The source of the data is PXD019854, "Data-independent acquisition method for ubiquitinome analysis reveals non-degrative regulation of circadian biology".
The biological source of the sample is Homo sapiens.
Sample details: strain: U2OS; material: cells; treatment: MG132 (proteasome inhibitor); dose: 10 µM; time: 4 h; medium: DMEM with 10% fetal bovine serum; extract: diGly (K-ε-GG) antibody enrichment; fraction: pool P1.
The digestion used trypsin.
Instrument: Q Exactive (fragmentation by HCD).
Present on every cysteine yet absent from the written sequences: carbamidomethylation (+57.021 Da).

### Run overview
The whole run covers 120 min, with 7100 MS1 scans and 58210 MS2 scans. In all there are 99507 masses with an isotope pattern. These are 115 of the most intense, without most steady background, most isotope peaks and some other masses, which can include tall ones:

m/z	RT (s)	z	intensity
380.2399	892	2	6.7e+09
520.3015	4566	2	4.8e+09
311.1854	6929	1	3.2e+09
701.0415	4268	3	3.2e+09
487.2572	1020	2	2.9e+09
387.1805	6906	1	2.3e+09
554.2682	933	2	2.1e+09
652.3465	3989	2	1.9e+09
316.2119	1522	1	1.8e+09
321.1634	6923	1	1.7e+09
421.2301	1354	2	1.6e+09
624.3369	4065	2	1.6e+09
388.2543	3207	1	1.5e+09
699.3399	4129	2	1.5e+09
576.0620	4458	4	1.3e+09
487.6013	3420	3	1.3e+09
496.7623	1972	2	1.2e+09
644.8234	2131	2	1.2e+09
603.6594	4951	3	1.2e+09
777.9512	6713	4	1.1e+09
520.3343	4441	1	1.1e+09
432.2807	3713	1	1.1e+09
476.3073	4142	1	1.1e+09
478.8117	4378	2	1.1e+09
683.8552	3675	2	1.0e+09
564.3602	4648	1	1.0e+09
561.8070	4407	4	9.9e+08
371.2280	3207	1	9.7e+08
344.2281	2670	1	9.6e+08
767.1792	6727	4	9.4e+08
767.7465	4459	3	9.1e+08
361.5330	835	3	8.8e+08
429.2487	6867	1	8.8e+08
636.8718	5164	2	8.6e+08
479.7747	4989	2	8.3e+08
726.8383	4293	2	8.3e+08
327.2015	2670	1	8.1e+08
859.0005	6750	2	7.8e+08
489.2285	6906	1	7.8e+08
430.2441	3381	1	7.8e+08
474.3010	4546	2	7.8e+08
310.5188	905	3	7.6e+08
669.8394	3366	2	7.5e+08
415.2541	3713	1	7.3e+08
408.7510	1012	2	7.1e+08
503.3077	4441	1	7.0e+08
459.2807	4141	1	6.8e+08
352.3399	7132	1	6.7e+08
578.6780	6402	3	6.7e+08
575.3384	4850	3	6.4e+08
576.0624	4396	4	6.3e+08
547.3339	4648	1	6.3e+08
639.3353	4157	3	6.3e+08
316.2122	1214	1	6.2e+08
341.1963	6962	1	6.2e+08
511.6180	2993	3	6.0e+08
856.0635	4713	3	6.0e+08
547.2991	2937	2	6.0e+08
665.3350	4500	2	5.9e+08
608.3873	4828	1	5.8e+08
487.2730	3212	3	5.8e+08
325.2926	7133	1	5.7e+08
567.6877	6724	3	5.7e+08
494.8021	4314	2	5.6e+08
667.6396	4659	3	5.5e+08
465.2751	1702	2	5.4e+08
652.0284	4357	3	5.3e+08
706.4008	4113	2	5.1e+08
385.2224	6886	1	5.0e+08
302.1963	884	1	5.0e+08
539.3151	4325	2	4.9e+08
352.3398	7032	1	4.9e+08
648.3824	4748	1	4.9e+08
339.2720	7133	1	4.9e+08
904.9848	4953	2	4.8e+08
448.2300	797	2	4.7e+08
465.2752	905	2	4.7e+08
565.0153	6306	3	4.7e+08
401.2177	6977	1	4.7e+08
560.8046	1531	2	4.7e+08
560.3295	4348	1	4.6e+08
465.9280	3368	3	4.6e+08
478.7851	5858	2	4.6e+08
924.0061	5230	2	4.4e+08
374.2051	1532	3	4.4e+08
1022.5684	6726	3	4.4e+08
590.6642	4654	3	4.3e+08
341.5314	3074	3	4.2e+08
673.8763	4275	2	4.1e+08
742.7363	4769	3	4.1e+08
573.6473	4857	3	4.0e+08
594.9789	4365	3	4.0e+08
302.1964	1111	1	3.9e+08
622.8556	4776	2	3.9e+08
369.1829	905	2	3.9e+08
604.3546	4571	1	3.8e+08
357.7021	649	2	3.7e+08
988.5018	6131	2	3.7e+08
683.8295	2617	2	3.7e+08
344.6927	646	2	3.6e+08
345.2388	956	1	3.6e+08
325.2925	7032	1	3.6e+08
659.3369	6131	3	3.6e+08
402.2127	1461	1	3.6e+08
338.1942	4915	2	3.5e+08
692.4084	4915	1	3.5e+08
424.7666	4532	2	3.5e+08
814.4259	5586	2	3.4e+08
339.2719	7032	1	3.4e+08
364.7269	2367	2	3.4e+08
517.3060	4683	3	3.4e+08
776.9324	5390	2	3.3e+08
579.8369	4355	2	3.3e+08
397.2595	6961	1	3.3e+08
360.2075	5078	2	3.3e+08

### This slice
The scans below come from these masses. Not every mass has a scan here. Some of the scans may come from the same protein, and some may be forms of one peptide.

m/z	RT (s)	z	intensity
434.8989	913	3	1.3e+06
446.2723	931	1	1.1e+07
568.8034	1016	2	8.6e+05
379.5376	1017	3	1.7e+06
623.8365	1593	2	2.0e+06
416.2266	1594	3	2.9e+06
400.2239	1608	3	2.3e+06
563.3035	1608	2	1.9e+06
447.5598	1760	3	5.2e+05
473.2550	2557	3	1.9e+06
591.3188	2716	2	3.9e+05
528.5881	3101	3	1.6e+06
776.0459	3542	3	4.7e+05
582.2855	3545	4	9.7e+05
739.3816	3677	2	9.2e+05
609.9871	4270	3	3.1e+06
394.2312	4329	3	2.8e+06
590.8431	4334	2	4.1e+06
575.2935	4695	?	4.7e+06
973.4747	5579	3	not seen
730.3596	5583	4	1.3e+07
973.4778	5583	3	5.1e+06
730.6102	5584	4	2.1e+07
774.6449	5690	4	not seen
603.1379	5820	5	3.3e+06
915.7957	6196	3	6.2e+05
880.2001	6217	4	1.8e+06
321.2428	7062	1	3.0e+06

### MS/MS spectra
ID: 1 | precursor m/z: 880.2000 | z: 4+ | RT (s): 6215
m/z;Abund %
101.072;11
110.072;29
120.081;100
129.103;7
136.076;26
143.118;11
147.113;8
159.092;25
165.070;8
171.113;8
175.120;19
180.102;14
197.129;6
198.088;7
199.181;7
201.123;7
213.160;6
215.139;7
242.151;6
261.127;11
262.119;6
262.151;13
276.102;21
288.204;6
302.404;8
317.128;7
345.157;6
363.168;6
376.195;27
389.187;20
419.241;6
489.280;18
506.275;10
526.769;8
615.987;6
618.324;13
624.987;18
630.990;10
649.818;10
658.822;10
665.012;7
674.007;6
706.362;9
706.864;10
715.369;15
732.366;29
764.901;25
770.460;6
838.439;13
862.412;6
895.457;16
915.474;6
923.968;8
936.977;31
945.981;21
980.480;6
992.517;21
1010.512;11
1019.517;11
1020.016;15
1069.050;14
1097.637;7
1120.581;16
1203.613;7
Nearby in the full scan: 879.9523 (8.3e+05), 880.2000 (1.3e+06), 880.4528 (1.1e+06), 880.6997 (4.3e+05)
Fragment annotation:
| m/z | ion |
|---|---|
| 175.120 | y1 +R |
| 262.151 | y2 +S |
| 376.195 | y3 +N |
| 489.280 | y4 +I |
| 618.324 | y5 +E |
| 732.366 | y6 +N |
| 992.517 | y8 +LF |
| 1120.581 | y9 +Q |
| 419.241 | b4 |
| 506.275 | b5 +S |
| 915.474 | b9 |
| 526.769 | b10^2 +H |
| 658.822 | b12^2 +YT |
| 715.369 | b13^2 +I |
| 764.901 | b14^2 +V |
| 838.439 | b15^2 +F |
| 895.457 | b16^2 +N |
| 945.981 | b17^2 +T |
| 630.990 | b17^3 |
| 1019.517 | b18^2 +F |
| 1069.050 | b19^2 +V |
| 862.412 | y7-17 |
| 1203.613 | y10-64 |
| 649.818 | b12-18^2 |
| 706.362 | b13-18^2 |
| 936.977 | b17-18^2 |
| 1010.512 | b18-18^2 |
| 197.129 | int. TI-18 |
| 213.160 | int. IV |
| 215.139 | int. TI |
| 242.151 | int. QL |
| 261.127 | int. LM(+15.99) |
| 262.119 | int. FN |
| 276.102 | int. M(+15.99)Q |
| 345.157 | int. FNT-18 |
| 363.168 | int. FNT |
| 389.187 | int. LM(+15.99)Q |
| 101.072 | imm Q |
| 110.072 | imm H |
| 120.081 | imm F |
| 136.076 | imm Y |
| 706.864 | b13-18^2 13C |
| 1020.016 | b18^2 13C |
Candidates, best first: {"APLHSPPSQHYTIVFNTFVLM(+15.99)QLFNEINSR isolated at M+1": "high, 99%"}
From: Plasma membrane calcium-transporting ATPase 4 (ATP2B4, P23634)

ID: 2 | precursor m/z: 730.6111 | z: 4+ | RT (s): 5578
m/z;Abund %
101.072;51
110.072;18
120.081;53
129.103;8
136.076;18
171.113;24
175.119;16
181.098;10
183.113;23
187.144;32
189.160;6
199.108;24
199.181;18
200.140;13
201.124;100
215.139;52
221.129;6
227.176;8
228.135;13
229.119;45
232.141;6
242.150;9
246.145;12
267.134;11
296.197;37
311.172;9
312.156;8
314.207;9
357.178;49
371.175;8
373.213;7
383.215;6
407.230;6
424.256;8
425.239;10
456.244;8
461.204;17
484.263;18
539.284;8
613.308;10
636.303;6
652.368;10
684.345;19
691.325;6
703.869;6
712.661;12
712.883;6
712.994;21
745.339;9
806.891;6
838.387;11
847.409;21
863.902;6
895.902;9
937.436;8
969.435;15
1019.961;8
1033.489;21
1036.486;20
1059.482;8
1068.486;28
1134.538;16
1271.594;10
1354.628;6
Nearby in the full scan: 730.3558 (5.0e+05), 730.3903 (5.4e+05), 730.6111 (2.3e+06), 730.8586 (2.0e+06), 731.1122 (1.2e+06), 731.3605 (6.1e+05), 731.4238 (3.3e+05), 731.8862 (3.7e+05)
Fragment annotation:
| m/z | ion |
|---|---|
| 175.119 | y1 +R |
| 383.215 | y3 +HA |
| 484.263 | y4 +T |
| 613.308 | y5 +E |
| 684.345 | y6 +A |
| 847.409 | y7 +Y |
| 1033.489 | y8 +W |
| 1134.538 | y9 +T |
| 1271.594 | y10 +H |
| 636.303 | y10^2 |
| 745.339 | y12^2 +AM(+15.99) |
| 838.387 | y14^2 +SV |
| 895.902 | y15^2 +D |
| 969.435 | y16^2 +F |
| 1019.961 | y17^2 +T |
| 1068.486 | y18^2 +P |
| 712.661 | y18^3 |
| 229.119 | b2 +DL |
| 357.178 | b3 +Q |
| 456.244 | b4 +V |
| 1354.628 | y11-64 |
| 863.902 | y15-64^2 |
| 937.436 | y16-64^2 |
| 1036.486 | y18-64^2 |
| 1059.482 | y18-18^2 |
| 539.284 | b5-18 |
| 652.368 | b6-18 |
| 201.124 | a2 |
| 171.113 | int. VA |
| 181.098 | int. PT-18 |
| 187.144 | int. TL-28 |
| 199.108 | int. PT |
| 199.181 | int. LI-28 |
| 200.140 | int. QV-28 |
| 215.139 | int. TL |
| 227.176 | int. LI |
| 228.135 | int. QV |
| 242.150 | int. LQ |
| 296.197 | int. VTL-18 |
| 314.207 | int. VTL |
| 461.204 | int. PTFD |
| 101.072 | imm Q |
| 110.072 | imm H |
| 120.081 | imm F |
| 136.076 | imm Y |
| 712.994 | y18^3 13C |
Candidates, best first: {"DLQVTLIPTFDSVAM(+15.99)HTWYAETHAR isolated at M+1": "high, 99%"}
From: Microtubule-associated protein 1S (MAP1S, Q66K74)

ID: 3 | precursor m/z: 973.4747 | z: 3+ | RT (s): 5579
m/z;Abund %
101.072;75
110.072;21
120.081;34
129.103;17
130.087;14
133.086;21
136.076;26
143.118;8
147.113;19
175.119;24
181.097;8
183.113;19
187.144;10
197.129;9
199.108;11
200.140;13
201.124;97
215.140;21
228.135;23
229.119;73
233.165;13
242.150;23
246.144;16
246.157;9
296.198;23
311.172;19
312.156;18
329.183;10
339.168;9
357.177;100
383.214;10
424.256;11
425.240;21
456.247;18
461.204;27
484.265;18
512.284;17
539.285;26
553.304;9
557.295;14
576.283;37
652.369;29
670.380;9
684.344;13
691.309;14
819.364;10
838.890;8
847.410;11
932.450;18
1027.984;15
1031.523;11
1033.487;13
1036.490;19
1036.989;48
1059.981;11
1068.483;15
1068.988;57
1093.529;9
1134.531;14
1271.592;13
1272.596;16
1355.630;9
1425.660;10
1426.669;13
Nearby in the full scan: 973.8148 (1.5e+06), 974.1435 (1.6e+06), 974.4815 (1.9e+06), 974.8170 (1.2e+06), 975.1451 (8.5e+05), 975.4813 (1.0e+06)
Fragment annotation:
| m/z | ion |
|---|---|
| 175.119 | y1 +R |
| 246.157 | y2 +A |
| 383.214 | y3 +H |
| 484.265 | y4 +T |
| 684.344 | y6 +AE |
| 847.410 | y7 +Y |
| 1033.487 | y8 +W |
| 1134.531 | y9 +T |
| 1271.592 | y10 +H |
| 1068.483 | y18^2 |
| 229.119 | b2 +DL |
| 357.177 | b3 +Q |
| 456.247 | b4 +V |
| 557.295 | b5 +T |
| 670.380 | b6 +L |
| 1425.660 | y12-64 |
| 1036.490 | y18-64^2 |
| 1059.981 | y18-17^2 |
| 339.168 | b3-18 |
| 539.285 | b5-18 |
| 652.369 | b6-18 |
| 201.124 | a2 |
| 329.183 | a3 |
| 181.097 | int. PT-18 |
| 187.144 | int. TL-28 |
| 197.129 | int. TL-18 |
| 199.108 | int. PT |
| 200.140 | int. QV-28 |
| 215.140 | int. TL |
| 228.135 | int. QV |
| 242.150 | int. LQ |
| 461.204 | int. PTFD |
| 101.072 | imm Q |
| 110.072 | imm H |
| 120.081 | imm F |
| 136.076 | imm Y |
| 1272.596 | y10 13C |
| 1426.669 | y12-64 13C |
Candidates, best first: {"DLQVTLIPTFDSVAM(+15.99)HTWYAETHAR": "high, 99%"}
From: Microtubule-associated protein 1S (MAP1S, Q66K74)

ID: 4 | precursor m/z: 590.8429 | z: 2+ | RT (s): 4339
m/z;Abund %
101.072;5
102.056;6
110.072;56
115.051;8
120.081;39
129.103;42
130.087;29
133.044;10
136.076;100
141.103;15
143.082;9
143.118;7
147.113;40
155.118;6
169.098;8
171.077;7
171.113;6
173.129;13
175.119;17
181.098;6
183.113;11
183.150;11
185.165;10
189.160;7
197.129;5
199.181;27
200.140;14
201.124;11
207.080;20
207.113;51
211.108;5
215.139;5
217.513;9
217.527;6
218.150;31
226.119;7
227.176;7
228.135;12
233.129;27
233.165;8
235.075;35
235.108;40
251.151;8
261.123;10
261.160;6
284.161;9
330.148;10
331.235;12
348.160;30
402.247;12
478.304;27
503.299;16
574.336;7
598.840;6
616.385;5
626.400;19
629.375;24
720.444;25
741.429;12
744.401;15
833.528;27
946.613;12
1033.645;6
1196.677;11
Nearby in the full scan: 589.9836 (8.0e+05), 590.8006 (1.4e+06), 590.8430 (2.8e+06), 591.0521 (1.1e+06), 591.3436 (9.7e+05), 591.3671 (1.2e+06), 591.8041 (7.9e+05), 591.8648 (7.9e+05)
Fragment annotation:
| m/z | ion |
|---|---|
| 147.113 | y1 +K |
| 218.150 | y2 +A |
| 331.235 | y3 +L |
| 478.304 | y4 +F |
| 720.444 | y5 +K(+114.04) |
| 833.528 | y6 +L |
| 946.613 | y7 +L |
| 1033.645 | y8 +S |
| 235.075 | b2 +M(+15.99)S |
| 348.160 | b3 +L |
| 129.103 | y1-18 |
| 130.087 | y1-17 |
| 200.140 | y2-18 |
| 201.124 | y2-17 |
| 171.077 | b2-64 |
| 284.161 | b3-64 |
| 330.148 | b3-18 |
| 207.080 | a2 |
| 503.299 | int. LK(+114.04)F |
| 574.336 | int. K(+114.04)FLA |
| 616.385 | int. LLK(+114.04)F |
| 120.081 | imm F |
Candidates, best first: {"M(+15.99)SLLK(+114.04)FLAK": "high, 99%"}
From: Melanoma-associated antigen 10 (MAGEA10, P43363)

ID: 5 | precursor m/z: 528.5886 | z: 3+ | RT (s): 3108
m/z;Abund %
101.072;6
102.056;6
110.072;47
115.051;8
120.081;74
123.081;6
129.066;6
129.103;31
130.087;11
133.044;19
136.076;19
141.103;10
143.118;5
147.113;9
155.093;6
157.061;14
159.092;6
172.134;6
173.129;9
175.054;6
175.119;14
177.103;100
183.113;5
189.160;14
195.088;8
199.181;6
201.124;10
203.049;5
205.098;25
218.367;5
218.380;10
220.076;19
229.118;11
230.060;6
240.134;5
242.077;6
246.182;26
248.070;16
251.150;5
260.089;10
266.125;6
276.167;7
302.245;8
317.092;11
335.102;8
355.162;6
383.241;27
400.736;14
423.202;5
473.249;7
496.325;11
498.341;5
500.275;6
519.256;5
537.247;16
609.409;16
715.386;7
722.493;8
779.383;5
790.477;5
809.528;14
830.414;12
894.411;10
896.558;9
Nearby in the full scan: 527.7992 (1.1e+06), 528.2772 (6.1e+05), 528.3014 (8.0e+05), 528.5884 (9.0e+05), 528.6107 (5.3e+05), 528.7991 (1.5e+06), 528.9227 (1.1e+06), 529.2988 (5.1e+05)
Fragment annotation:
| m/z | ion |
|---|---|
| 175.119 | y1 +R |
| 276.167 | y2 +T |
| 423.202 | y3 +M(+15.99) |
| 537.247 | y4 +N |
| 779.383 | y5 +K(+114.04) |
| 894.411 | y6 +D |
| 205.098 | b2 +GF |
| 473.249 | y4-64 |
| 715.386 | y5-64 |
| 830.414 | y6-64 |
| 177.103 | a2 |
| 242.077 | int. DGS-18 |
| 260.089 | int. DGS |
| 120.081 | imm F |
Candidates, best first: {"GFLDGSLDK(+114.04)NM(+15.99)TR": "high, 99%"}
From: Cytochrome P450 20A1 (CYP20A1, Q6UW02)

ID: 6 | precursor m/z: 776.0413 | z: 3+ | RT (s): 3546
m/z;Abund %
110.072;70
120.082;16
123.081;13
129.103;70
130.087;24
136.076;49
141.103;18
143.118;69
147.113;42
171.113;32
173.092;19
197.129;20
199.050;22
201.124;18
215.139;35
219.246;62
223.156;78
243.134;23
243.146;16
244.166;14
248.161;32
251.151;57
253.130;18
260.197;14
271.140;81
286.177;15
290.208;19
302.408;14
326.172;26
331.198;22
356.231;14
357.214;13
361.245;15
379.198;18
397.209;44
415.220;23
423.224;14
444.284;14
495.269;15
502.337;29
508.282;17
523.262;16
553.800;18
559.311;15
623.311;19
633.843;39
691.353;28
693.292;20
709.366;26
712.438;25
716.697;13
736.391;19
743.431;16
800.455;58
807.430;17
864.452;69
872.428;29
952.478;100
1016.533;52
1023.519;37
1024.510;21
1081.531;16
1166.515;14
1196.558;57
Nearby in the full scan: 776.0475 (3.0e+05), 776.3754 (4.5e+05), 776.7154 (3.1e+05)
Fragment annotation:
| m/z | ion |
|---|---|
| 147.113 | y1 +K |
| 248.161 | y2 +T |
| 361.245 | y3 +L |
| 508.282 | y4 +M(+15.99) |
| 623.311 | y5 +D |
| 736.391 | y6 +L |
| 807.430 | y7 +A |
| 864.452 | y8 +G |
| 553.800 | y9^2 +K(+114.04) |
| 171.113 | b2 +AV |
| 523.262 | b5 +TNH |
| 709.366 | b7 +SV |
| 872.428 | b8 +Y |
| 129.103 | y1-18 |
| 130.087 | y1-17 |
| 444.284 | y4-64 |
| 559.311 | y5-64 |
| 743.431 | y7-64 |
| 800.455 | y8-64 |
| 253.130 | b5-18^2 |
| 691.353 | b7-18 |
| 143.118 | a2 |
| 244.166 | a3 |
| 495.269 | a5 |
| 110.072 | imm H |
| 136.076 | imm Y |
Candidates, best first: {"AVTNHSVYCSTK(+114.04)GALDM(+15.99)LTK": "high, 99%"}
From: L-xylulose reductase (DCXR, Q7Z4W1)

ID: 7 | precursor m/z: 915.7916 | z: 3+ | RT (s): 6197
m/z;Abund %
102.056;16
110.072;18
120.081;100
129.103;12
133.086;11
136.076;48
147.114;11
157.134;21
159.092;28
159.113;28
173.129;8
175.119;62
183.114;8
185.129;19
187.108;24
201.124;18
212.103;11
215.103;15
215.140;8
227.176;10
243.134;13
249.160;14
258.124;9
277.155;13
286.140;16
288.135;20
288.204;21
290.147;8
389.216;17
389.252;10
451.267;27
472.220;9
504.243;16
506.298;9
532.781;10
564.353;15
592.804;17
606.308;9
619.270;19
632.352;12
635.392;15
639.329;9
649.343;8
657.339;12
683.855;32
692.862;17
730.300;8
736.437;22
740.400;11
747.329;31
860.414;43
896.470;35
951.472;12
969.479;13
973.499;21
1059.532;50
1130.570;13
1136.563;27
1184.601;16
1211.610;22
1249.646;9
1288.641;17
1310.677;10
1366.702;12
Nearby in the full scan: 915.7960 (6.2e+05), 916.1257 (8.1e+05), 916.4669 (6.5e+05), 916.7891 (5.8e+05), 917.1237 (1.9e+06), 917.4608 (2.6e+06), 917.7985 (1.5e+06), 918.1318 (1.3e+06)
Fragment annotation:
| m/z | ion |
|---|---|
| 175.119 | y1 +R |
| 288.204 | y2 +L |
| 451.267 | y3 +Y |
| 564.353 | y4 +L |
| 635.392 | y5 +A |
| 736.437 | y6 +T |
| 896.470 | y7 +C |
| 1059.532 | y8 +Y |
| 1130.570 | y9 +A |
| 1288.641 | y11 +GT |
| 657.339 | b8 |
| 969.479 | b12 |
| 1211.610 | b14 +LE |
| 1310.677 | b15 +V |
| 639.329 | b8-18 |
| 951.472 | b12-18 |
| 157.134 | int. AL-28 |
| 173.129 | int. SL-28 |
| 183.114 | int. SL-18 |
| 185.129 | int. AL |
| 201.124 | int. SL |
| 212.103 | int. GGP |
| 215.140 | int. LE-28 |
| 243.134 | int. LE |
| 249.160 | int. LY-28 |
| 277.155 | int. LY |
| 102.056 | imm E |
| 120.081 | imm F |
| 136.076 | imm Y |
Candidates, best first: {"LGFGGPAGPGASLEVFGTAYCTALYLR": "fairly high, 90%"}
From: Glycerol-3-phosphate phosphatase (PGP, A6NDG6)

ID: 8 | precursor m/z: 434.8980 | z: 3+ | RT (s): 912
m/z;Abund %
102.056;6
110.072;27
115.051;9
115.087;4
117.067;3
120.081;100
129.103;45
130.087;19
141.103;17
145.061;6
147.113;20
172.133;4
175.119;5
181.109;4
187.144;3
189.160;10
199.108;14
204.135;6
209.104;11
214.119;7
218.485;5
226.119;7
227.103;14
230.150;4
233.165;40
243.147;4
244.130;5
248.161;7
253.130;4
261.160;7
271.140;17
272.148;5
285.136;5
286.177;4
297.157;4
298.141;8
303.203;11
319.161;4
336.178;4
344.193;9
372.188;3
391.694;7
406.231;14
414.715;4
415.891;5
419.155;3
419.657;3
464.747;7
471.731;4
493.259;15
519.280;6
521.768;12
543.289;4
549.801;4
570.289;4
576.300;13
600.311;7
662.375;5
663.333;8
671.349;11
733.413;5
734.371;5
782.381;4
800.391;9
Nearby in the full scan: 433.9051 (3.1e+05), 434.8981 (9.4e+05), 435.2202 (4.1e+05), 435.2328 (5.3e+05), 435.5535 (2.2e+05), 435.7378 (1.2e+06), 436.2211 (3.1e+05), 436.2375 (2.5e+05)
Fragment annotation:
| m/z | ion |
|---|---|
| 147.113 | y1 +K |
| 248.161 | y2 +T |
| 406.231 | y4 +GT |
| 543.289 | y5 +H |
| 272.148 | y5^2 |
| 600.311 | y6 +G |
| 671.349 | y7 +A |
| 336.178 | y7^2 |
| 800.391 | y8 +E |
| 521.768 | y9^2 +K(+114.04) |
| 261.160 | b2 +FL |
| 129.103 | y1-18 |
| 130.087 | y1-17 |
| 230.150 | y2-18 |
| 782.381 | y8-18 |
| 391.694 | y8-18^2 |
| 243.147 | b2-18 |
| 372.188 | b6-17^2 |
| 233.165 | a2 |
| 102.056 | imm E |
| 110.072 | imm H |
| 120.081 | imm F |
Candidates, best first: {"FLK(+114.04)EAGHGTTK": "high, 99%"}
From: Plasma membrane calcium-transporting ATPase 4 (ATP2B4, P23634)

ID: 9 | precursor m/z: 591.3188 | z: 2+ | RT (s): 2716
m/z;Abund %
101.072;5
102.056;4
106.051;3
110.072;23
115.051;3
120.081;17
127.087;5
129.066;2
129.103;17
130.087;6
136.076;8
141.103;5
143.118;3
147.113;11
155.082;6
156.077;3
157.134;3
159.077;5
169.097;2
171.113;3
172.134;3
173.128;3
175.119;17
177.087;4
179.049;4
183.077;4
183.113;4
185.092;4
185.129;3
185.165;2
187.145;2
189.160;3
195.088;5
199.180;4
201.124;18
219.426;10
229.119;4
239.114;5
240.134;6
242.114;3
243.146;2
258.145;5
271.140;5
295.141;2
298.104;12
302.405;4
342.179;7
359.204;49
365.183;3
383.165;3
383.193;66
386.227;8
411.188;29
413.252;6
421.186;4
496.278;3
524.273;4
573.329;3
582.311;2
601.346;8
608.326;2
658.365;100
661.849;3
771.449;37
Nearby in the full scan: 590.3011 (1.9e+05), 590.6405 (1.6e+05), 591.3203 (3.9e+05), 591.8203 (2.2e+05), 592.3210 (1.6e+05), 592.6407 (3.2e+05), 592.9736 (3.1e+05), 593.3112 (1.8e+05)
Fragment annotation:
| m/z | ion |
|---|---|
| 175.119 | y1 +R |
| 359.204 | y3 +PS |
| 601.346 | y4 +K(+114.04) |
| 658.365 | y5 +G |
| 771.449 | y6 +I |
| 386.227 | y6^2 |
| 183.077 | b2 +(-17.03)-QA |
| 298.104 | b3 +D |
| 411.188 | b4 +I |
| 524.273 | b5 +I |
| 342.179 | y3-17 |
| 155.082 | a2 |
| 383.193 | a4 |
| 496.278 | a5 |
| 582.311 | prec-18^2 |
| 143.118 | int. IG-28 |
| 171.113 | int. IG |
| 185.092 | int. PS |
| 201.124 | int. DI-28 |
| 229.119 | int. DI |
| 413.252 | int. IGK(+114.04) |
| 101.072 | imm Q |
Candidates, best first: {"(-17.03)-QADIIGK(+114.04)PSR": "high, 99%"}
From: Glycerol-3-phosphate phosphatase (PGP, A6NDG6)

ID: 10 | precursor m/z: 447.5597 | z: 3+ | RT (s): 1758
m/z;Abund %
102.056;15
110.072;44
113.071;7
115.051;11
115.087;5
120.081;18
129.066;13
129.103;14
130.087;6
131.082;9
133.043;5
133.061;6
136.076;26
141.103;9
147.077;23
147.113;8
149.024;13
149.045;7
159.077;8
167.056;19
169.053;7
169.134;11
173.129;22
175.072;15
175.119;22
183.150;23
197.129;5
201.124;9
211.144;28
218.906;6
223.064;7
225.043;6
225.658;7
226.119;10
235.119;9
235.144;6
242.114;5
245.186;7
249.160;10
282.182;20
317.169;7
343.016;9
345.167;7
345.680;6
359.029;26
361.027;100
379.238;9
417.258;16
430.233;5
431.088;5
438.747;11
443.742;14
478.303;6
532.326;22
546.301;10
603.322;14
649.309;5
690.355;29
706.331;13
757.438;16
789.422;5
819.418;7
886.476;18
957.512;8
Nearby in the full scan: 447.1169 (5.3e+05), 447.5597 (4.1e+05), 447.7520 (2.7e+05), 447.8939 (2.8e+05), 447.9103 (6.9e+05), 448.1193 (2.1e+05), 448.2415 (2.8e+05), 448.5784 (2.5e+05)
Fragment annotation:
| m/z | ion |
|---|---|
| 175.119 | y1 +R |
| 417.258 | y2 +K(+114.04) |
| 546.301 | y3 +E |
| 706.331 | y4 +C |
| 819.418 | y5 +L |
| 159.077 | b2 +GT |
| 242.114 | b3-18 |
| 131.082 | a2 |
| 102.056 | imm E |
| 133.043 | imm C(cam) |
| 136.076 | imm Y |
Candidates, best first: {"GTTVYLCEK(+114.04)R": "fairly high, 90%"}
From: Exosome complex exonuclease RRP44 (DIS3, Q9Y2L1)

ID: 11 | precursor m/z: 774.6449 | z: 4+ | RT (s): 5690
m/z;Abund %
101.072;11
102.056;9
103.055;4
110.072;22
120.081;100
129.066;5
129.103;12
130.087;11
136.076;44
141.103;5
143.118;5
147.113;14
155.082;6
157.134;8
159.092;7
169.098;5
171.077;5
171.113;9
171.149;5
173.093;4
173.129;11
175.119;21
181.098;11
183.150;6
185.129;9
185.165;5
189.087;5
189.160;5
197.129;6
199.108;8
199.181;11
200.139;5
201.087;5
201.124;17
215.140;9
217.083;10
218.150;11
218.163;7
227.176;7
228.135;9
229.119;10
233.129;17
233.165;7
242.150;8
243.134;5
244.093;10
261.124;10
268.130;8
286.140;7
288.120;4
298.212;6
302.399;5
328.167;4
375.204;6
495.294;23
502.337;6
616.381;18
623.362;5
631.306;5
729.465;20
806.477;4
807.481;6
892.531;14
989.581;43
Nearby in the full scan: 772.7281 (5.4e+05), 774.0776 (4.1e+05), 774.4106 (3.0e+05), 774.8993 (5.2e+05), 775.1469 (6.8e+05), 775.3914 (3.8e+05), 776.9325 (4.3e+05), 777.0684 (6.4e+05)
Fragment annotation:
| m/z | ion |
|---|---|
| 175.119 | y1 +R |
| 502.337 | y4 +TLL |
| 616.381 | y5 +N |
| 729.465 | y6 +L |
| 892.531 | y7 +Y |
| 989.581 | y8 +P |
| 495.294 | y8^2 |
| 217.083 | b2 +TD |
| 631.306 | b5 +TAK(+114.04) |
| 189.087 | a2 |
| 155.082 | int. TA-18 |
| 157.134 | int. LA-28 |
| 171.113 | int. PT-28 |
| 173.093 | int. TA |
| 173.129 | int. SL-28 |
| 181.098 | int. PT-18 |
| 185.129 | int. LA |
| 197.129 | int. TL-18 |
| 199.108 | int. PT |
| 199.181 | int. LL-28 |
| 200.139 | int. LN-28 |
| 201.087 | int. AE |
| 201.124 | int. SL |
| 215.140 | int. TL |
| 227.176 | int. LL |
| 228.135 | int. LN |
| 229.119 | int. LD |
| 233.129 | int. PY-28 |
| 244.093 | int. DQ |
| 261.124 | int. PY |
| 268.130 | int. SPT-18 |
| 286.140 | int. SPT |
| 288.120 | int. DTA |
| 101.072 | imm Q |
| 102.056 | imm E |
| 120.081 | imm F |
| 136.076 | imm Y |
Candidates, best first: {"TDTAK(+114.04)SLAESLDQAESPTFPYLNTLLR": "fairly high, 90%"}
From: Exosome complex exonuclease RRP44 (DIS3, Q9Y2L1)

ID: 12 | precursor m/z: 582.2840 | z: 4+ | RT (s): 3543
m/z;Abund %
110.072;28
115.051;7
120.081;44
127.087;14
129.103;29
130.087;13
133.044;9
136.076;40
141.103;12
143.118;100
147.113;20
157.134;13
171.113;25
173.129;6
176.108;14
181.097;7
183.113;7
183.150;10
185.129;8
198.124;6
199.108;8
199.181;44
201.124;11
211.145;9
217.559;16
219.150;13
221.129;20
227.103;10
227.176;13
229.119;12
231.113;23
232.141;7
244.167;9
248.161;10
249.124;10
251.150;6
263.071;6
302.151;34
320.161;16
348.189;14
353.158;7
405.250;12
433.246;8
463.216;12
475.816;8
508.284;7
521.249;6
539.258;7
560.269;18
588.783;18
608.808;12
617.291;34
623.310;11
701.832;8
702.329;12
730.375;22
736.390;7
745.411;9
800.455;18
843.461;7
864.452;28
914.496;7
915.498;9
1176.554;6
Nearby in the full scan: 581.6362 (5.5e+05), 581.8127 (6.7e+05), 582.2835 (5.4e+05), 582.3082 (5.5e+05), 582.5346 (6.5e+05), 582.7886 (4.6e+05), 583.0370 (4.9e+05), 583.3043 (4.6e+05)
Same neutral mass as scan 6, at another charge and at about the same time. The peaks in common include scan 6's b2, y1, y2, y4, y5, y6 and y8.
Fragment annotation:
| m/z | ion |
|---|---|
| 147.113 | y1 +K |
| 248.161 | y2 +T |
| 508.284 | y4 +M(+15.99)L |
| 623.310 | y5 +D |
| 736.390 | y6 +L |
| 864.452 | y8 +GA |
| 171.113 | b2 +AV |
| 129.103 | y1-18 |
| 130.087 | y1-17 |
| 800.455 | y8-64 |
| 143.118 | a2 |
| 244.167 | a3 |
| 353.158 | int. TNH |
| 110.072 | imm H |
| 133.044 | imm C(cam) |
| 136.076 | imm Y |
Candidates, best first: {"AVTNHSVYCSTK(+114.04)GALDM(+15.99)LTK": "fairly high, 90%"}
From: L-xylulose reductase (DCXR, Q7Z4W1)

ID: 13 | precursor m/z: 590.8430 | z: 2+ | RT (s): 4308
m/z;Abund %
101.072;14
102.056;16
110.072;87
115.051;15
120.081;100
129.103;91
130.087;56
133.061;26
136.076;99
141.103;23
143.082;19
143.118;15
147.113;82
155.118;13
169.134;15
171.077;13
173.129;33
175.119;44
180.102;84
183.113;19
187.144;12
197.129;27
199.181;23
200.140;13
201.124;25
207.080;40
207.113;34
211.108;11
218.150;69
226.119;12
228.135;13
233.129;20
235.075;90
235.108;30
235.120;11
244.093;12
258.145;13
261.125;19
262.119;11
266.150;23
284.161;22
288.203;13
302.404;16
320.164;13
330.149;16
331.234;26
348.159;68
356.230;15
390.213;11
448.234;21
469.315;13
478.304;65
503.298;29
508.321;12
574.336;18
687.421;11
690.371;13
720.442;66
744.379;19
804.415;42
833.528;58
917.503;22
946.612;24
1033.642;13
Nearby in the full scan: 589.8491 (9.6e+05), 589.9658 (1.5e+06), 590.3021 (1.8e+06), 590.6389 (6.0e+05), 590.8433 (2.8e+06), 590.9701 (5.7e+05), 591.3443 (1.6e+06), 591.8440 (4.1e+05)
The same precursor as scan 4. The peaks in common include scan 4's y1, y2, y3, y4, y5, y6, y7 and y8.
Fragment annotation:
| m/z | ion |
|---|---|
| 147.113 | y1 +K |
| 218.150 | y2 +A |
| 331.234 | y3 +L |
| 478.304 | y4 +F |
| 720.442 | y5 +K(+114.04) |
| 833.528 | y6 +L |
| 946.612 | y7 +L |
| 1033.642 | y8 +S |
| 235.075 | b2 +M(+15.99)S |
| 348.159 | b3 +L |
| 129.103 | y1-18 |
| 130.087 | y1-17 |
| 200.140 | y2-18 |
| 201.124 | y2-17 |
| 508.321 | y8-18^2 |
| 171.077 | b2-64 |
| 284.161 | b3-64 |
| 330.149 | b3-18 |
| 207.080 | a2 |
| 320.164 | a3 |
| 356.230 | int. LK(+114.04) |
| 390.213 | int. K(+114.04)F |
| 469.315 | int. LLK(+114.04) |
| 503.298 | int. LK(+114.04)F |
| 574.336 | int. K(+114.04)FLA |
| 120.081 | imm F |
Candidates, best first: {"M(+15.99)SLLK(+114.04)FLAK": "high, 99%"}
From: Melanoma-associated antigen 10 (MAGEA10, P43363)

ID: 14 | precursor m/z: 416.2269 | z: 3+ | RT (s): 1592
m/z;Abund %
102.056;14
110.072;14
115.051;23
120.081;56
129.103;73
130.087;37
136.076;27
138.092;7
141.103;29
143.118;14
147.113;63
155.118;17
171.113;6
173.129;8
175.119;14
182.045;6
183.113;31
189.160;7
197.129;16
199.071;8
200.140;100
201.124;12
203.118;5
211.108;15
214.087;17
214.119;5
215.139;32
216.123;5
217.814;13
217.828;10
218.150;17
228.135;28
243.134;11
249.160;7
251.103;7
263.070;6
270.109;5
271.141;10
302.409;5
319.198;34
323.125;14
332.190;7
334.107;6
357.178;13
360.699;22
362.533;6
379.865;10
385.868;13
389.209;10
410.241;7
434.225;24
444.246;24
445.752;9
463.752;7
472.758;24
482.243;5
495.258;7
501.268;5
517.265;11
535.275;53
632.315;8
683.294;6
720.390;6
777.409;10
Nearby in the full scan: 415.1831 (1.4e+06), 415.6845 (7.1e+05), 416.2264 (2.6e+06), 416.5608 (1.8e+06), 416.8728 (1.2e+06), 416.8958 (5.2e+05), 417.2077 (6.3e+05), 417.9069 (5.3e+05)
Fragment annotation:
| m/z | ion |
|---|---|
| 147.113 | y1 +K |
| 218.150 | y2 +A |
| 319.198 | y3 +T |
| 434.225 | y4 +D |
| 535.275 | y5 +T |
| 777.409 | y6 +K(+114.04) |
| 389.209 | y6^2 |
| 445.752 | y7^2 +I |
| 228.135 | b2 +NL |
| 357.178 | b3 +E |
| 129.103 | y1-18 |
| 130.087 | y1-17 |
| 201.124 | y2-17 |
| 517.265 | y5-18 |
| 501.268 | y8-18^2 |
| 211.108 | b2-17 |
| 200.140 | a2 |
| 102.056 | imm E |
Candidates, best first: {"NLEIK(+114.04)TDTAK": "high, 99%"}
From: Exosome complex exonuclease RRP44 (DIS3, Q9Y2L1)

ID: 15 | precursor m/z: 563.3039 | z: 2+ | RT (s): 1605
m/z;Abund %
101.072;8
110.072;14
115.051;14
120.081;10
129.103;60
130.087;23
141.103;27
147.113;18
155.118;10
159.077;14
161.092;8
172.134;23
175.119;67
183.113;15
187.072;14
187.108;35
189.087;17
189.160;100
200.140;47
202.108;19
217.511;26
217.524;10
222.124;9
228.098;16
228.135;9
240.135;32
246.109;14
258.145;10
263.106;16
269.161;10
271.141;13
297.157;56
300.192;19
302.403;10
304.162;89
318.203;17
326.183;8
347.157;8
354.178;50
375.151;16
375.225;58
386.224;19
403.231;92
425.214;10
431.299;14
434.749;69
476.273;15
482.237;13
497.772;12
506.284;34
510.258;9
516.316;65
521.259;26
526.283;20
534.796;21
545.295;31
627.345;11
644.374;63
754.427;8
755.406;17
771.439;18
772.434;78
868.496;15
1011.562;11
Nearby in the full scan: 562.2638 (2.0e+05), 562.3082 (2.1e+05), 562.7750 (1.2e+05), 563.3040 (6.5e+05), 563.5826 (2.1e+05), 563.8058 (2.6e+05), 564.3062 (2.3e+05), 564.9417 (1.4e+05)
Fragment annotation:
| m/z | ion |
|---|---|
| 175.119 | y1 +R |
| 304.162 | y2 +E |
| 403.231 | y3 +V |
| 516.316 | y4 +L |
| 644.374 | y5 +Q |
| 772.434 | y6 +Q |
| 354.178 | b2 +(-17.03)-QK(+114.04) |
| 482.237 | b3 +Q |
| 627.345 | y5-17 |
| 754.427 | y6-18 |
| 755.406 | y6-17 |
| 326.183 | a2 |
| 101.072 | imm Q |
Candidates, best first: {"(-17.03)-QK(+114.04)QQLVER": "high, 99%"}
From: Myocardin-related transcription factor A (MRTFA, Q969V6)

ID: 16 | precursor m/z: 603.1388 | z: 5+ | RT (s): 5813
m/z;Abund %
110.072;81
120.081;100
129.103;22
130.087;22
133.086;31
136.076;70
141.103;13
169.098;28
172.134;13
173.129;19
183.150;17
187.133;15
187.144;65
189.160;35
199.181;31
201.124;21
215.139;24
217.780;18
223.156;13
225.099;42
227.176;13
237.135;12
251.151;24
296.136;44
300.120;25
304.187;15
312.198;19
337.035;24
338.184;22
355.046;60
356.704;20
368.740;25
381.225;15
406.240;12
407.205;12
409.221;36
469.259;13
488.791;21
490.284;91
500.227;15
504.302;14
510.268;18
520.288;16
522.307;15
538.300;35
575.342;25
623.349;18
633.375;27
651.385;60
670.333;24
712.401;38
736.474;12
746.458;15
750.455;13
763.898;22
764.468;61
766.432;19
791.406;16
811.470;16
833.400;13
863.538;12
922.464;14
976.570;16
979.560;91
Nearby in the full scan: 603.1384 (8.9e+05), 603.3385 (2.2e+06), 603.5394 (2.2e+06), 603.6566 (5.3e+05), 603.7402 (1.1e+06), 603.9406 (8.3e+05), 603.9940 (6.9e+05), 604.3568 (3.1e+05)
Fragment annotation: none
Candidates, best first: no peptide assigned

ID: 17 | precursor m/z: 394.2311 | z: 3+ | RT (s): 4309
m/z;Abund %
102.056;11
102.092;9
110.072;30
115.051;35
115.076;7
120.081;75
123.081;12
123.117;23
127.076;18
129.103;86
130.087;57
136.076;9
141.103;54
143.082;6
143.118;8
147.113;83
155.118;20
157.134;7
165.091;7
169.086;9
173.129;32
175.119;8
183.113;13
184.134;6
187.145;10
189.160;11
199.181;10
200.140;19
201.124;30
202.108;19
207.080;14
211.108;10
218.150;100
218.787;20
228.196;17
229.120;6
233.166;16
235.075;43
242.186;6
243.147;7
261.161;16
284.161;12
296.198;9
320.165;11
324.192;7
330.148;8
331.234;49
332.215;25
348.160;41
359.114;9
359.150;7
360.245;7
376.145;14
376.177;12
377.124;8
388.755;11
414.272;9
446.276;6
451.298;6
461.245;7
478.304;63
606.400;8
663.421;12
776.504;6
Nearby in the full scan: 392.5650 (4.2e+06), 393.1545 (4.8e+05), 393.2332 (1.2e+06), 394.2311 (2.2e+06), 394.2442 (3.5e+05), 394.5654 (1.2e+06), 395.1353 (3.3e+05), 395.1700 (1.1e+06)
The same neutral mass as scan 13, at another charge and at about the same time. Shared peaks include that scan's b2, b3, y1, y2, y3 and y4.
Fragment annotation:
| m/z | ion |
|---|---|
| 147.113 | y1 +K |
| 218.150 | y2 +A |
| 331.234 | y3 +L |
| 478.304 | y4 +F |
| 235.075 | b2 +M(+15.99)S |
| 348.160 | b3 +L |
| 461.245 | b4 +L |
| 129.103 | y1-18 |
| 130.087 | y1-17 |
| 200.140 | y2-18 |
| 201.124 | y2-17 |
| 284.161 | b3-64 |
| 330.148 | b3-18 |
| 207.080 | a2 |
| 320.165 | a3 |
| 233.166 | int. FL-28 |
| 261.161 | int. FL |
| 120.081 | imm F |
Candidates, best first: {"M(+15.99)SLLK(+114.04)FLAK": "high, 99%"}
From: Melanoma-associated antigen 10 (MAGEA10, P43363)

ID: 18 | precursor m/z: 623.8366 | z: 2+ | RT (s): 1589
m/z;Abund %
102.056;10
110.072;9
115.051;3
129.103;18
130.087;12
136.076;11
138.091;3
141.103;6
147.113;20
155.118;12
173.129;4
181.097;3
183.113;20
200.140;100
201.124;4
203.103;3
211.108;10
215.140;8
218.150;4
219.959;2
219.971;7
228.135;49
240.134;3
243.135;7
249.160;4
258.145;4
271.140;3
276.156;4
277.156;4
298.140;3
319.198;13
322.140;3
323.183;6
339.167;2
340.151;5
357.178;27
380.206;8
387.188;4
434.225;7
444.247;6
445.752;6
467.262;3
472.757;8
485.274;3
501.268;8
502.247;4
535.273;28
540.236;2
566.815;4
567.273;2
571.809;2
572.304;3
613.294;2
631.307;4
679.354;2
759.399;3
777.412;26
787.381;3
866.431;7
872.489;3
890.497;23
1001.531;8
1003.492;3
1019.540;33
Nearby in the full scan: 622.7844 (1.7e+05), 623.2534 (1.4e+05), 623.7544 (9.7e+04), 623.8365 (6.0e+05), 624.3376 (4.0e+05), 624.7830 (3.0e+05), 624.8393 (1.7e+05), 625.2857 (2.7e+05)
Same neutral mass as scan 14, at another charge and at about the same time. The peaks in common include scan 14's b3, y1, y2, y3, y4, y5, y6 and y7^2.
Fragment annotation:
| m/z | ion |
|---|---|
| 147.113 | y1 +K |
| 218.150 | y2 +A |
| 319.198 | y3 +T |
| 434.225 | y4 +D |
| 535.273 | y5 +T |
| 777.412 | y6 +K(+114.04) |
| 890.497 | y7 +I |
| 445.752 | y7^2 |
| 1019.540 | y8 +E |
| 566.815 | y9^2 +L |
| 228.135 | b2 +NL |
| 357.178 | b3 +E |
| 129.103 | y1-18 |
| 130.087 | y1-17 |
| 201.124 | y2-17 |
| 759.399 | y6-18 |
| 380.206 | y6-18^2 |
| 872.489 | y7-18 |
| 1001.531 | y8-18 |
| 501.268 | y8-18^2 |
| 211.108 | b2-17 |
| 339.167 | b3-18 |
| 340.151 | b3-17 |
| 200.140 | a2 |
| 215.140 | int. LE-28 |
| 243.135 | int. LE |
| 467.262 | int. EIK(+114.04)-18 |
| 485.274 | int. EIK(+114.04) |
| 572.304 | int. IK(+114.04)TD |
| 102.056 | imm E |
Candidates, best first: {"NLEIK(+114.04)TDTAK": "high, 99%"}
From: Exosome complex exonuclease RRP44 (DIS3, Q9Y2L1)

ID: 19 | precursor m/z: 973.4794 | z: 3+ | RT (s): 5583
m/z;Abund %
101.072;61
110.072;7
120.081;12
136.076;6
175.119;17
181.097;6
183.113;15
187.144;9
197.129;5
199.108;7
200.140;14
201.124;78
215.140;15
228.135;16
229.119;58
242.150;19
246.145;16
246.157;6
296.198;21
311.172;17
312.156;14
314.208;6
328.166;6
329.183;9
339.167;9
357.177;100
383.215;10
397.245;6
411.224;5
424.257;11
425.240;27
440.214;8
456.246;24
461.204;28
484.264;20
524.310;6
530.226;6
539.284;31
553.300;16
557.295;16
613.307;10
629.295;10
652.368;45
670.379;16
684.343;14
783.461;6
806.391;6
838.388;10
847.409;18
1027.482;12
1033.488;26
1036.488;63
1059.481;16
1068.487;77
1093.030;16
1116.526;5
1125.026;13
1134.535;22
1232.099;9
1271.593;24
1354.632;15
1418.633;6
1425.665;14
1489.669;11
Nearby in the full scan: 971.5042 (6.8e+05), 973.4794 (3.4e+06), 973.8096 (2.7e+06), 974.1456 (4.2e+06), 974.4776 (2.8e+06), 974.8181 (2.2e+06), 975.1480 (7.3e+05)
The same precursor as scan 3 and at about the same time. Recurring here: scan 3's y3, y4, y6, y7, y8, y9, y10 and y18^2.
Fragment annotation:
| m/z | ion |
|---|---|
| 175.119 | y1 +R |
| 246.157 | y2 +A |
| 383.215 | y3 +H |
| 484.264 | y4 +T |
| 613.307 | y5 +E |
| 684.343 | y6 +A |
| 847.409 | y7 +Y |
| 1033.488 | y8 +W |
| 1134.535 | y9 +T |
| 1271.593 | y10 +H |
| 1418.633 | y11 +M(+15.99) |
| 1489.669 | y12 +A |
| 838.388 | y14^2 +SV |
| 1068.487 | y18^2 |
| 1125.026 | y19^2 +I |
| 1232.099 | y21^2 +TL |
| 229.119 | b2 +DL |
| 357.177 | b3 +Q |
| 456.246 | b4 +V |
| 557.295 | b5 +T |
| 670.379 | b6 +L |
| 783.461 | b7 +I |
| 1116.526 | y9-18 |
| 1354.632 | y11-64 |
| 1425.665 | y12-64 |
| 806.391 | y14-64^2 |
| 1036.488 | y18-64^2 |
| 1059.481 | y18-18^2 |
| 1093.030 | y19-64^2 |
| 339.167 | b3-18 |
| 539.284 | b5-18 |
| 652.368 | b6-18 |
| 201.124 | a2 |
| 329.183 | a3 |
| 181.097 | int. PT-18 |
| 187.144 | int. TL-28 |
| 197.129 | int. TL-18 |
| 199.108 | int. PT |
| 200.140 | int. QV-28 |
| 215.140 | int. TL |
| 228.135 | int. QV |
| 242.150 | int. LQ |
| 296.198 | int. VTL-18 |
| 314.208 | int. VTL |
| 461.204 | int. PTFD |
| 101.072 | imm Q |
| 110.072 | imm H |
| 120.081 | imm F |
| 136.076 | imm Y |
Candidates, best first: {"DLQVTLIPTFDSVAM(+15.99)HTWYAETHAR": "high, 99%"}
From: Microtubule-associated protein 1S (MAP1S, Q66K74)

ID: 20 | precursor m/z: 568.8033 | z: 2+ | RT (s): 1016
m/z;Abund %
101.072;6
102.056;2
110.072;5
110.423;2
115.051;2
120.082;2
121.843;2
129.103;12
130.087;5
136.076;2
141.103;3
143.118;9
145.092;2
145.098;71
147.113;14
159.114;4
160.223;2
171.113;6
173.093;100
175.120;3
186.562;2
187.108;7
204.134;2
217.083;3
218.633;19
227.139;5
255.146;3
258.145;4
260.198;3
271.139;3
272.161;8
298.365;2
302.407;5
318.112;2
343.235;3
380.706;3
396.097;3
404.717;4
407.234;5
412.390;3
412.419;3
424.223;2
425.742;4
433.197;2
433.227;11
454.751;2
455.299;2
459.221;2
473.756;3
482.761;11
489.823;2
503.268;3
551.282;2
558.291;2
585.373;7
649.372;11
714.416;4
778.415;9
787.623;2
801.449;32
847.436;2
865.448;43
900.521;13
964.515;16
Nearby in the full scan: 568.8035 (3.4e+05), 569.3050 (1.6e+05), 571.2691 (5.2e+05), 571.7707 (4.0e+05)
Fragment annotation:
| m/z | ion |
|---|---|
| 147.113 | y1 +K |
| 260.198 | y2 +L |
| 407.234 | y3 +M(+15.99) |
| 649.372 | y4 +K(+114.04) |
| 778.415 | y5 +E |
| 865.448 | y6 +S |
| 433.227 | y6^2 |
| 964.515 | y7 +V |
| 482.761 | y7^2 |
| 173.093 | b2 +TA |
| 272.161 | b3 +V |
| 129.103 | y1-18 |
| 130.087 | y1-17 |
| 343.235 | y3-64 |
| 585.373 | y4-64 |
| 714.416 | y5-64 |
| 380.706 | y5-18^2 |
| 801.449 | y6-64 |
| 847.436 | y6-18 |
| 424.223 | y6-18^2 |
| 900.521 | y7-64 |
| 473.756 | y7-18^2 |
| 145.098 | a2 |
| 143.118 | int. AV-28 |
| 159.114 | int. VS-28 |
| 171.113 | int. AV |
| 187.108 | int. VS |
| 217.083 | int. SE |
| 258.145 | int. AVS |
| 459.221 | int. SEK(+114.04) |
| 503.268 | int. K(+114.04)M(+15.99)L |
| 558.291 | int. VSEK(+114.04) |
| 102.056 | imm E |
Candidates, best first: {"TAVSEK(+114.04)M(+15.99)LK": "high, 99%"}
From: Exosome complex exonuclease RRP44 (DIS3, Q9Y2L1)

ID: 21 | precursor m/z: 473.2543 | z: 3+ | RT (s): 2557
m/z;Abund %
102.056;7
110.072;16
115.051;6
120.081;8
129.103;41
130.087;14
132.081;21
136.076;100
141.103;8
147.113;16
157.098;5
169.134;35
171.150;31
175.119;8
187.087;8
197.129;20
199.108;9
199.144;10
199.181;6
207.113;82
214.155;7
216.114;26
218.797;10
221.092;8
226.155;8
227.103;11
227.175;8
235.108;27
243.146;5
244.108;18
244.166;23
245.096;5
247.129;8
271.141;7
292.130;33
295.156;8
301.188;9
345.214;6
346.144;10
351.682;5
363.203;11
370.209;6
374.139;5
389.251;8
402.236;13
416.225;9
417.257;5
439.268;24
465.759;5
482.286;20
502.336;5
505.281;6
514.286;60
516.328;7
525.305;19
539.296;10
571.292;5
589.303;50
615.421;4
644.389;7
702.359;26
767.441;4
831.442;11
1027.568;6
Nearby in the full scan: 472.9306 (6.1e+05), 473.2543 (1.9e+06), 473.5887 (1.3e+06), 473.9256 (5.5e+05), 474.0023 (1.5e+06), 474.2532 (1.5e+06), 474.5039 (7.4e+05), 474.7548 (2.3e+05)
Fragment annotation:
| m/z | ion |
|---|---|
| 147.113 | y1 +K |
| 244.166 | y2 +P |
| 345.214 | y3 +T |
| 589.303 | y5 +PM(+15.99) |
| 295.156 | y5^2 |
| 831.442 | y6 +K(+114.04) |
| 416.225 | y6^2 |
| 465.759 | y7^2 +V |
| 1027.568 | y8 +P |
| 514.286 | y8^2 |
| 235.108 | b2 +AY |
| 292.130 | b3 +G |
| 129.103 | y1-18 |
| 130.087 | y1-17 |
| 226.155 | y2-18 |
| 525.305 | y5-64 |
| 571.292 | y5-18 |
| 767.441 | y6-64 |
| 482.286 | y8-64^2 |
| 505.281 | y8-18^2 |
| 207.113 | a2 |
| 157.098 | int. GV |
| 169.134 | int. VP-28 |
| 197.129 | int. VP |
| 199.108 | int. TP |
| 221.092 | int. YG |
| 245.096 | int. PM(+15.99) |
| 346.144 | int. PM(+15.99)T |
| 439.268 | int. PVK(+114.04) |
| 136.076 | imm Y |
Candidates, best first: {"AYGVPVK(+114.04)PM(+15.99)TPK": "high, 99%"}
From: Cyclin-dependent kinase 10 (CDK10, Q15131)

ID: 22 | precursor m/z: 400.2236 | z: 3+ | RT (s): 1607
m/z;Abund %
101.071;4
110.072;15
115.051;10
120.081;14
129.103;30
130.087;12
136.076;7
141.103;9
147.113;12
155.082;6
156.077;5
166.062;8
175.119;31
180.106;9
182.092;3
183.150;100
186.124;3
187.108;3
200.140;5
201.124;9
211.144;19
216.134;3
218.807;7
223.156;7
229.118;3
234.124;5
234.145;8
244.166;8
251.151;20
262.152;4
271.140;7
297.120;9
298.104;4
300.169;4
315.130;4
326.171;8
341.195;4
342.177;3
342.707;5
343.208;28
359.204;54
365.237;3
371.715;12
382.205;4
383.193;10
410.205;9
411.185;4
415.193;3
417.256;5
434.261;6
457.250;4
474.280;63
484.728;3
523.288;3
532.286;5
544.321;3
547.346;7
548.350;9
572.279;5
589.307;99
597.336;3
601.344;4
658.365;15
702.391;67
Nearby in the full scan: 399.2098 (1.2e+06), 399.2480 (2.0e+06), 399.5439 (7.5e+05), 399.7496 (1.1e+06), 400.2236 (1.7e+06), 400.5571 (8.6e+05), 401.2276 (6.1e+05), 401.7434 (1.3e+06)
Against scan 9, this peptide measures about 17.03 Da heavier. The peaks in common include that scan's y1, y3, y4 and y5. Moved by the same mass: scan 9's b3 to 315.130.
Fragment annotation:
| m/z | ion |
|---|---|
| 175.119 | y1 +R |
| 262.152 | y2 +S |
| 359.204 | y3 +P |
| 180.106 | y3^2 |
| 601.344 | y4 +K(+114.04) |
| 658.365 | y5 +G |
| 315.130 | b3 +QAD |
| 341.195 | y3-18 |
| 342.177 | y3-17 |
| 434.261 | y7-17^2 |
| 182.092 | b2-18 |
| 297.120 | b3-18 |
| 298.104 | b3-17 |
| 410.205 | b4-18 |
| 411.185 | b4-17 |
| 523.288 | b5-18 |
| 101.071 | a1 |
Candidates, best first: {"QADIIGK(+114.04)PSR": "high, 99%"}
From: Glycerol-3-phosphate phosphatase (PGP, A6NDG6)

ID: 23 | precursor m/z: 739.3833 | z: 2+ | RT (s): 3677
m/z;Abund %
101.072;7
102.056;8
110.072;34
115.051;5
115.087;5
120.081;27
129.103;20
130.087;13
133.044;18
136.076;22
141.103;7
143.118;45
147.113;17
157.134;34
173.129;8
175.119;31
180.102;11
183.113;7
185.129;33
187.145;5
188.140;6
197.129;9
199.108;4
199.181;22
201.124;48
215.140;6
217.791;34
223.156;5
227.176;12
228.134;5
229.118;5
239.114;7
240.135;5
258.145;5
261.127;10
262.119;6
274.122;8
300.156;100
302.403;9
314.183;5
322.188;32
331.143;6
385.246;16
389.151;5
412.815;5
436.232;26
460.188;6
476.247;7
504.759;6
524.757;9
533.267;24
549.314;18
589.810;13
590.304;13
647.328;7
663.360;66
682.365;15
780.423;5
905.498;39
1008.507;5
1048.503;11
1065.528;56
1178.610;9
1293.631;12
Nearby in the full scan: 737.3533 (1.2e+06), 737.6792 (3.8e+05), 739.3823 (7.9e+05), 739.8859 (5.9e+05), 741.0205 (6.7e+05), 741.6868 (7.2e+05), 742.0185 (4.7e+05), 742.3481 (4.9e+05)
Fragment annotation:
| m/z | ion |
|---|---|
| 175.119 | y1 +R |
| 322.188 | y2 +F |
| 436.232 | y3 +N |
| 549.314 | y4 +L |
| 663.360 | y5 +N |
| 905.498 | y6 +K(+114.04) |
| 1065.528 | y7 +C |
| 533.267 | y7^2 |
| 1178.610 | y8 +I |
| 589.810 | y8^2 |
| 1293.631 | y9 +D |
| 647.328 | y9^2 |
| 185.129 | b2 +LA |
| 300.156 | b3 +D |
| 1048.503 | y7-17 |
| 524.757 | y7-17^2 |
| 157.134 | a2 |
| 201.124 | int. DI-28 |
| 228.134 | int. NL |
| 229.118 | int. DI |
| 262.119 | int. NF |
| 274.122 | int. IC |
| 389.151 | int. DIC |
| 460.188 | int. ADIC |
| 120.081 | imm F |
| 133.044 | imm C(cam) |
Candidates, best first: {"LADICK(+114.04)NLNFR": "high, 99%"}
From: Exosome complex exonuclease RRP44 (DIS3, Q9Y2L1)

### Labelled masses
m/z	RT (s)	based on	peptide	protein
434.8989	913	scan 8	FLK(+114.04)EAGHGTTK	ATP2B4
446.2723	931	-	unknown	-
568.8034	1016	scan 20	TAVSEK(+114.04)M(+15.99)LK	DIS3
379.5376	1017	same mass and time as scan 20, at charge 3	TAVSEK(+114.04)M(+15.99)LK	DIS3
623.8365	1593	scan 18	NLEIK(+114.04)TDTAK	DIS3
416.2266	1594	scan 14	NLEIK(+114.04)TDTAK	DIS3
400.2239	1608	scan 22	QADIIGK(+114.04)PSR	PGP
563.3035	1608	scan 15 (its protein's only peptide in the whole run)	(-17.03)-QK(+114.04)QQLVER	MRTFA (rests on one peptide)
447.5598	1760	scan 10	GTTVYLCEK(+114.04)R	DIS3
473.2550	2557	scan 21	AYGVPVK(+114.04)PM(+15.99)TPK	CDK10
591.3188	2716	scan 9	(-17.03)-QADIIGK(+114.04)PSR	PGP
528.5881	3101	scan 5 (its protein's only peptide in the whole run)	GFLDGSLDK(+114.04)NM(+15.99)TR	CYP20A1 (rests on one peptide)
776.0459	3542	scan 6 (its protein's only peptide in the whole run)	AVTNHSVYCSTK(+114.04)GALDM(+15.99)LTK	DCXR (rests on one peptide)
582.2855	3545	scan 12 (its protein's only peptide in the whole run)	AVTNHSVYCSTK(+114.04)GALDM(+15.99)LTK	DCXR (rests on one peptide)
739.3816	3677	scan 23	LADICK(+114.04)NLNFR	DIS3
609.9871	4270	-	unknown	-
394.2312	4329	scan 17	M(+15.99)SLLK(+114.04)FLAK	MAGEA10
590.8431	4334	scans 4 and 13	M(+15.99)SLLK(+114.04)FLAK	MAGEA10
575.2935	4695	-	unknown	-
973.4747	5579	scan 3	DLQVTLIPTFDSVAM(+15.99)HTWYAETHAR	MAP1S
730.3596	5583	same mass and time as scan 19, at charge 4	DLQVTLIPTFDSVAM(+15.99)HTWYAETHAR	MAP1S
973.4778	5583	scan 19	DLQVTLIPTFDSVAM(+15.99)HTWYAETHAR	MAP1S
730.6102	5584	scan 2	DLQVTLIPTFDSVAM(+15.99)HTWYAETHAR isolated at M+1	MAP1S
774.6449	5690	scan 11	TDTAK(+114.04)SLAESLDQAESPTFPYLNTLLR	DIS3
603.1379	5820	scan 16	unknown	-
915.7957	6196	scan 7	LGFGGPAGPGASLEVFGTAYCTALYLR	PGP
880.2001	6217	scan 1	APLHSPPSQHYTIVFNTFVLM(+15.99)QLFNEINSR isolated at M+1	ATP2B4
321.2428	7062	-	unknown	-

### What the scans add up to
- Scans 1 and 8: 2 peptides of Plasma membrane calcium-transporting ATPase 4 (ATP2B4, P23634). These scans cover residues 950-979 and 1056-1066 of its 1241 residues.
- Scans 7, 9 and 22: 2 peptides of Glycerol-3-phosphate phosphatase (PGP, A6NDG6). These scans cover residues 84-110 and 229-238 of its 321 residues.
- Scans 10, 11, 14, 18, 20 and 23: 5 peptides of Exosome complex exonuclease RRP44 (DIS3, Q9Y2L1). These scans cover residues 332-340, 527-536, 710-741 and 810-820 of its 958 residues.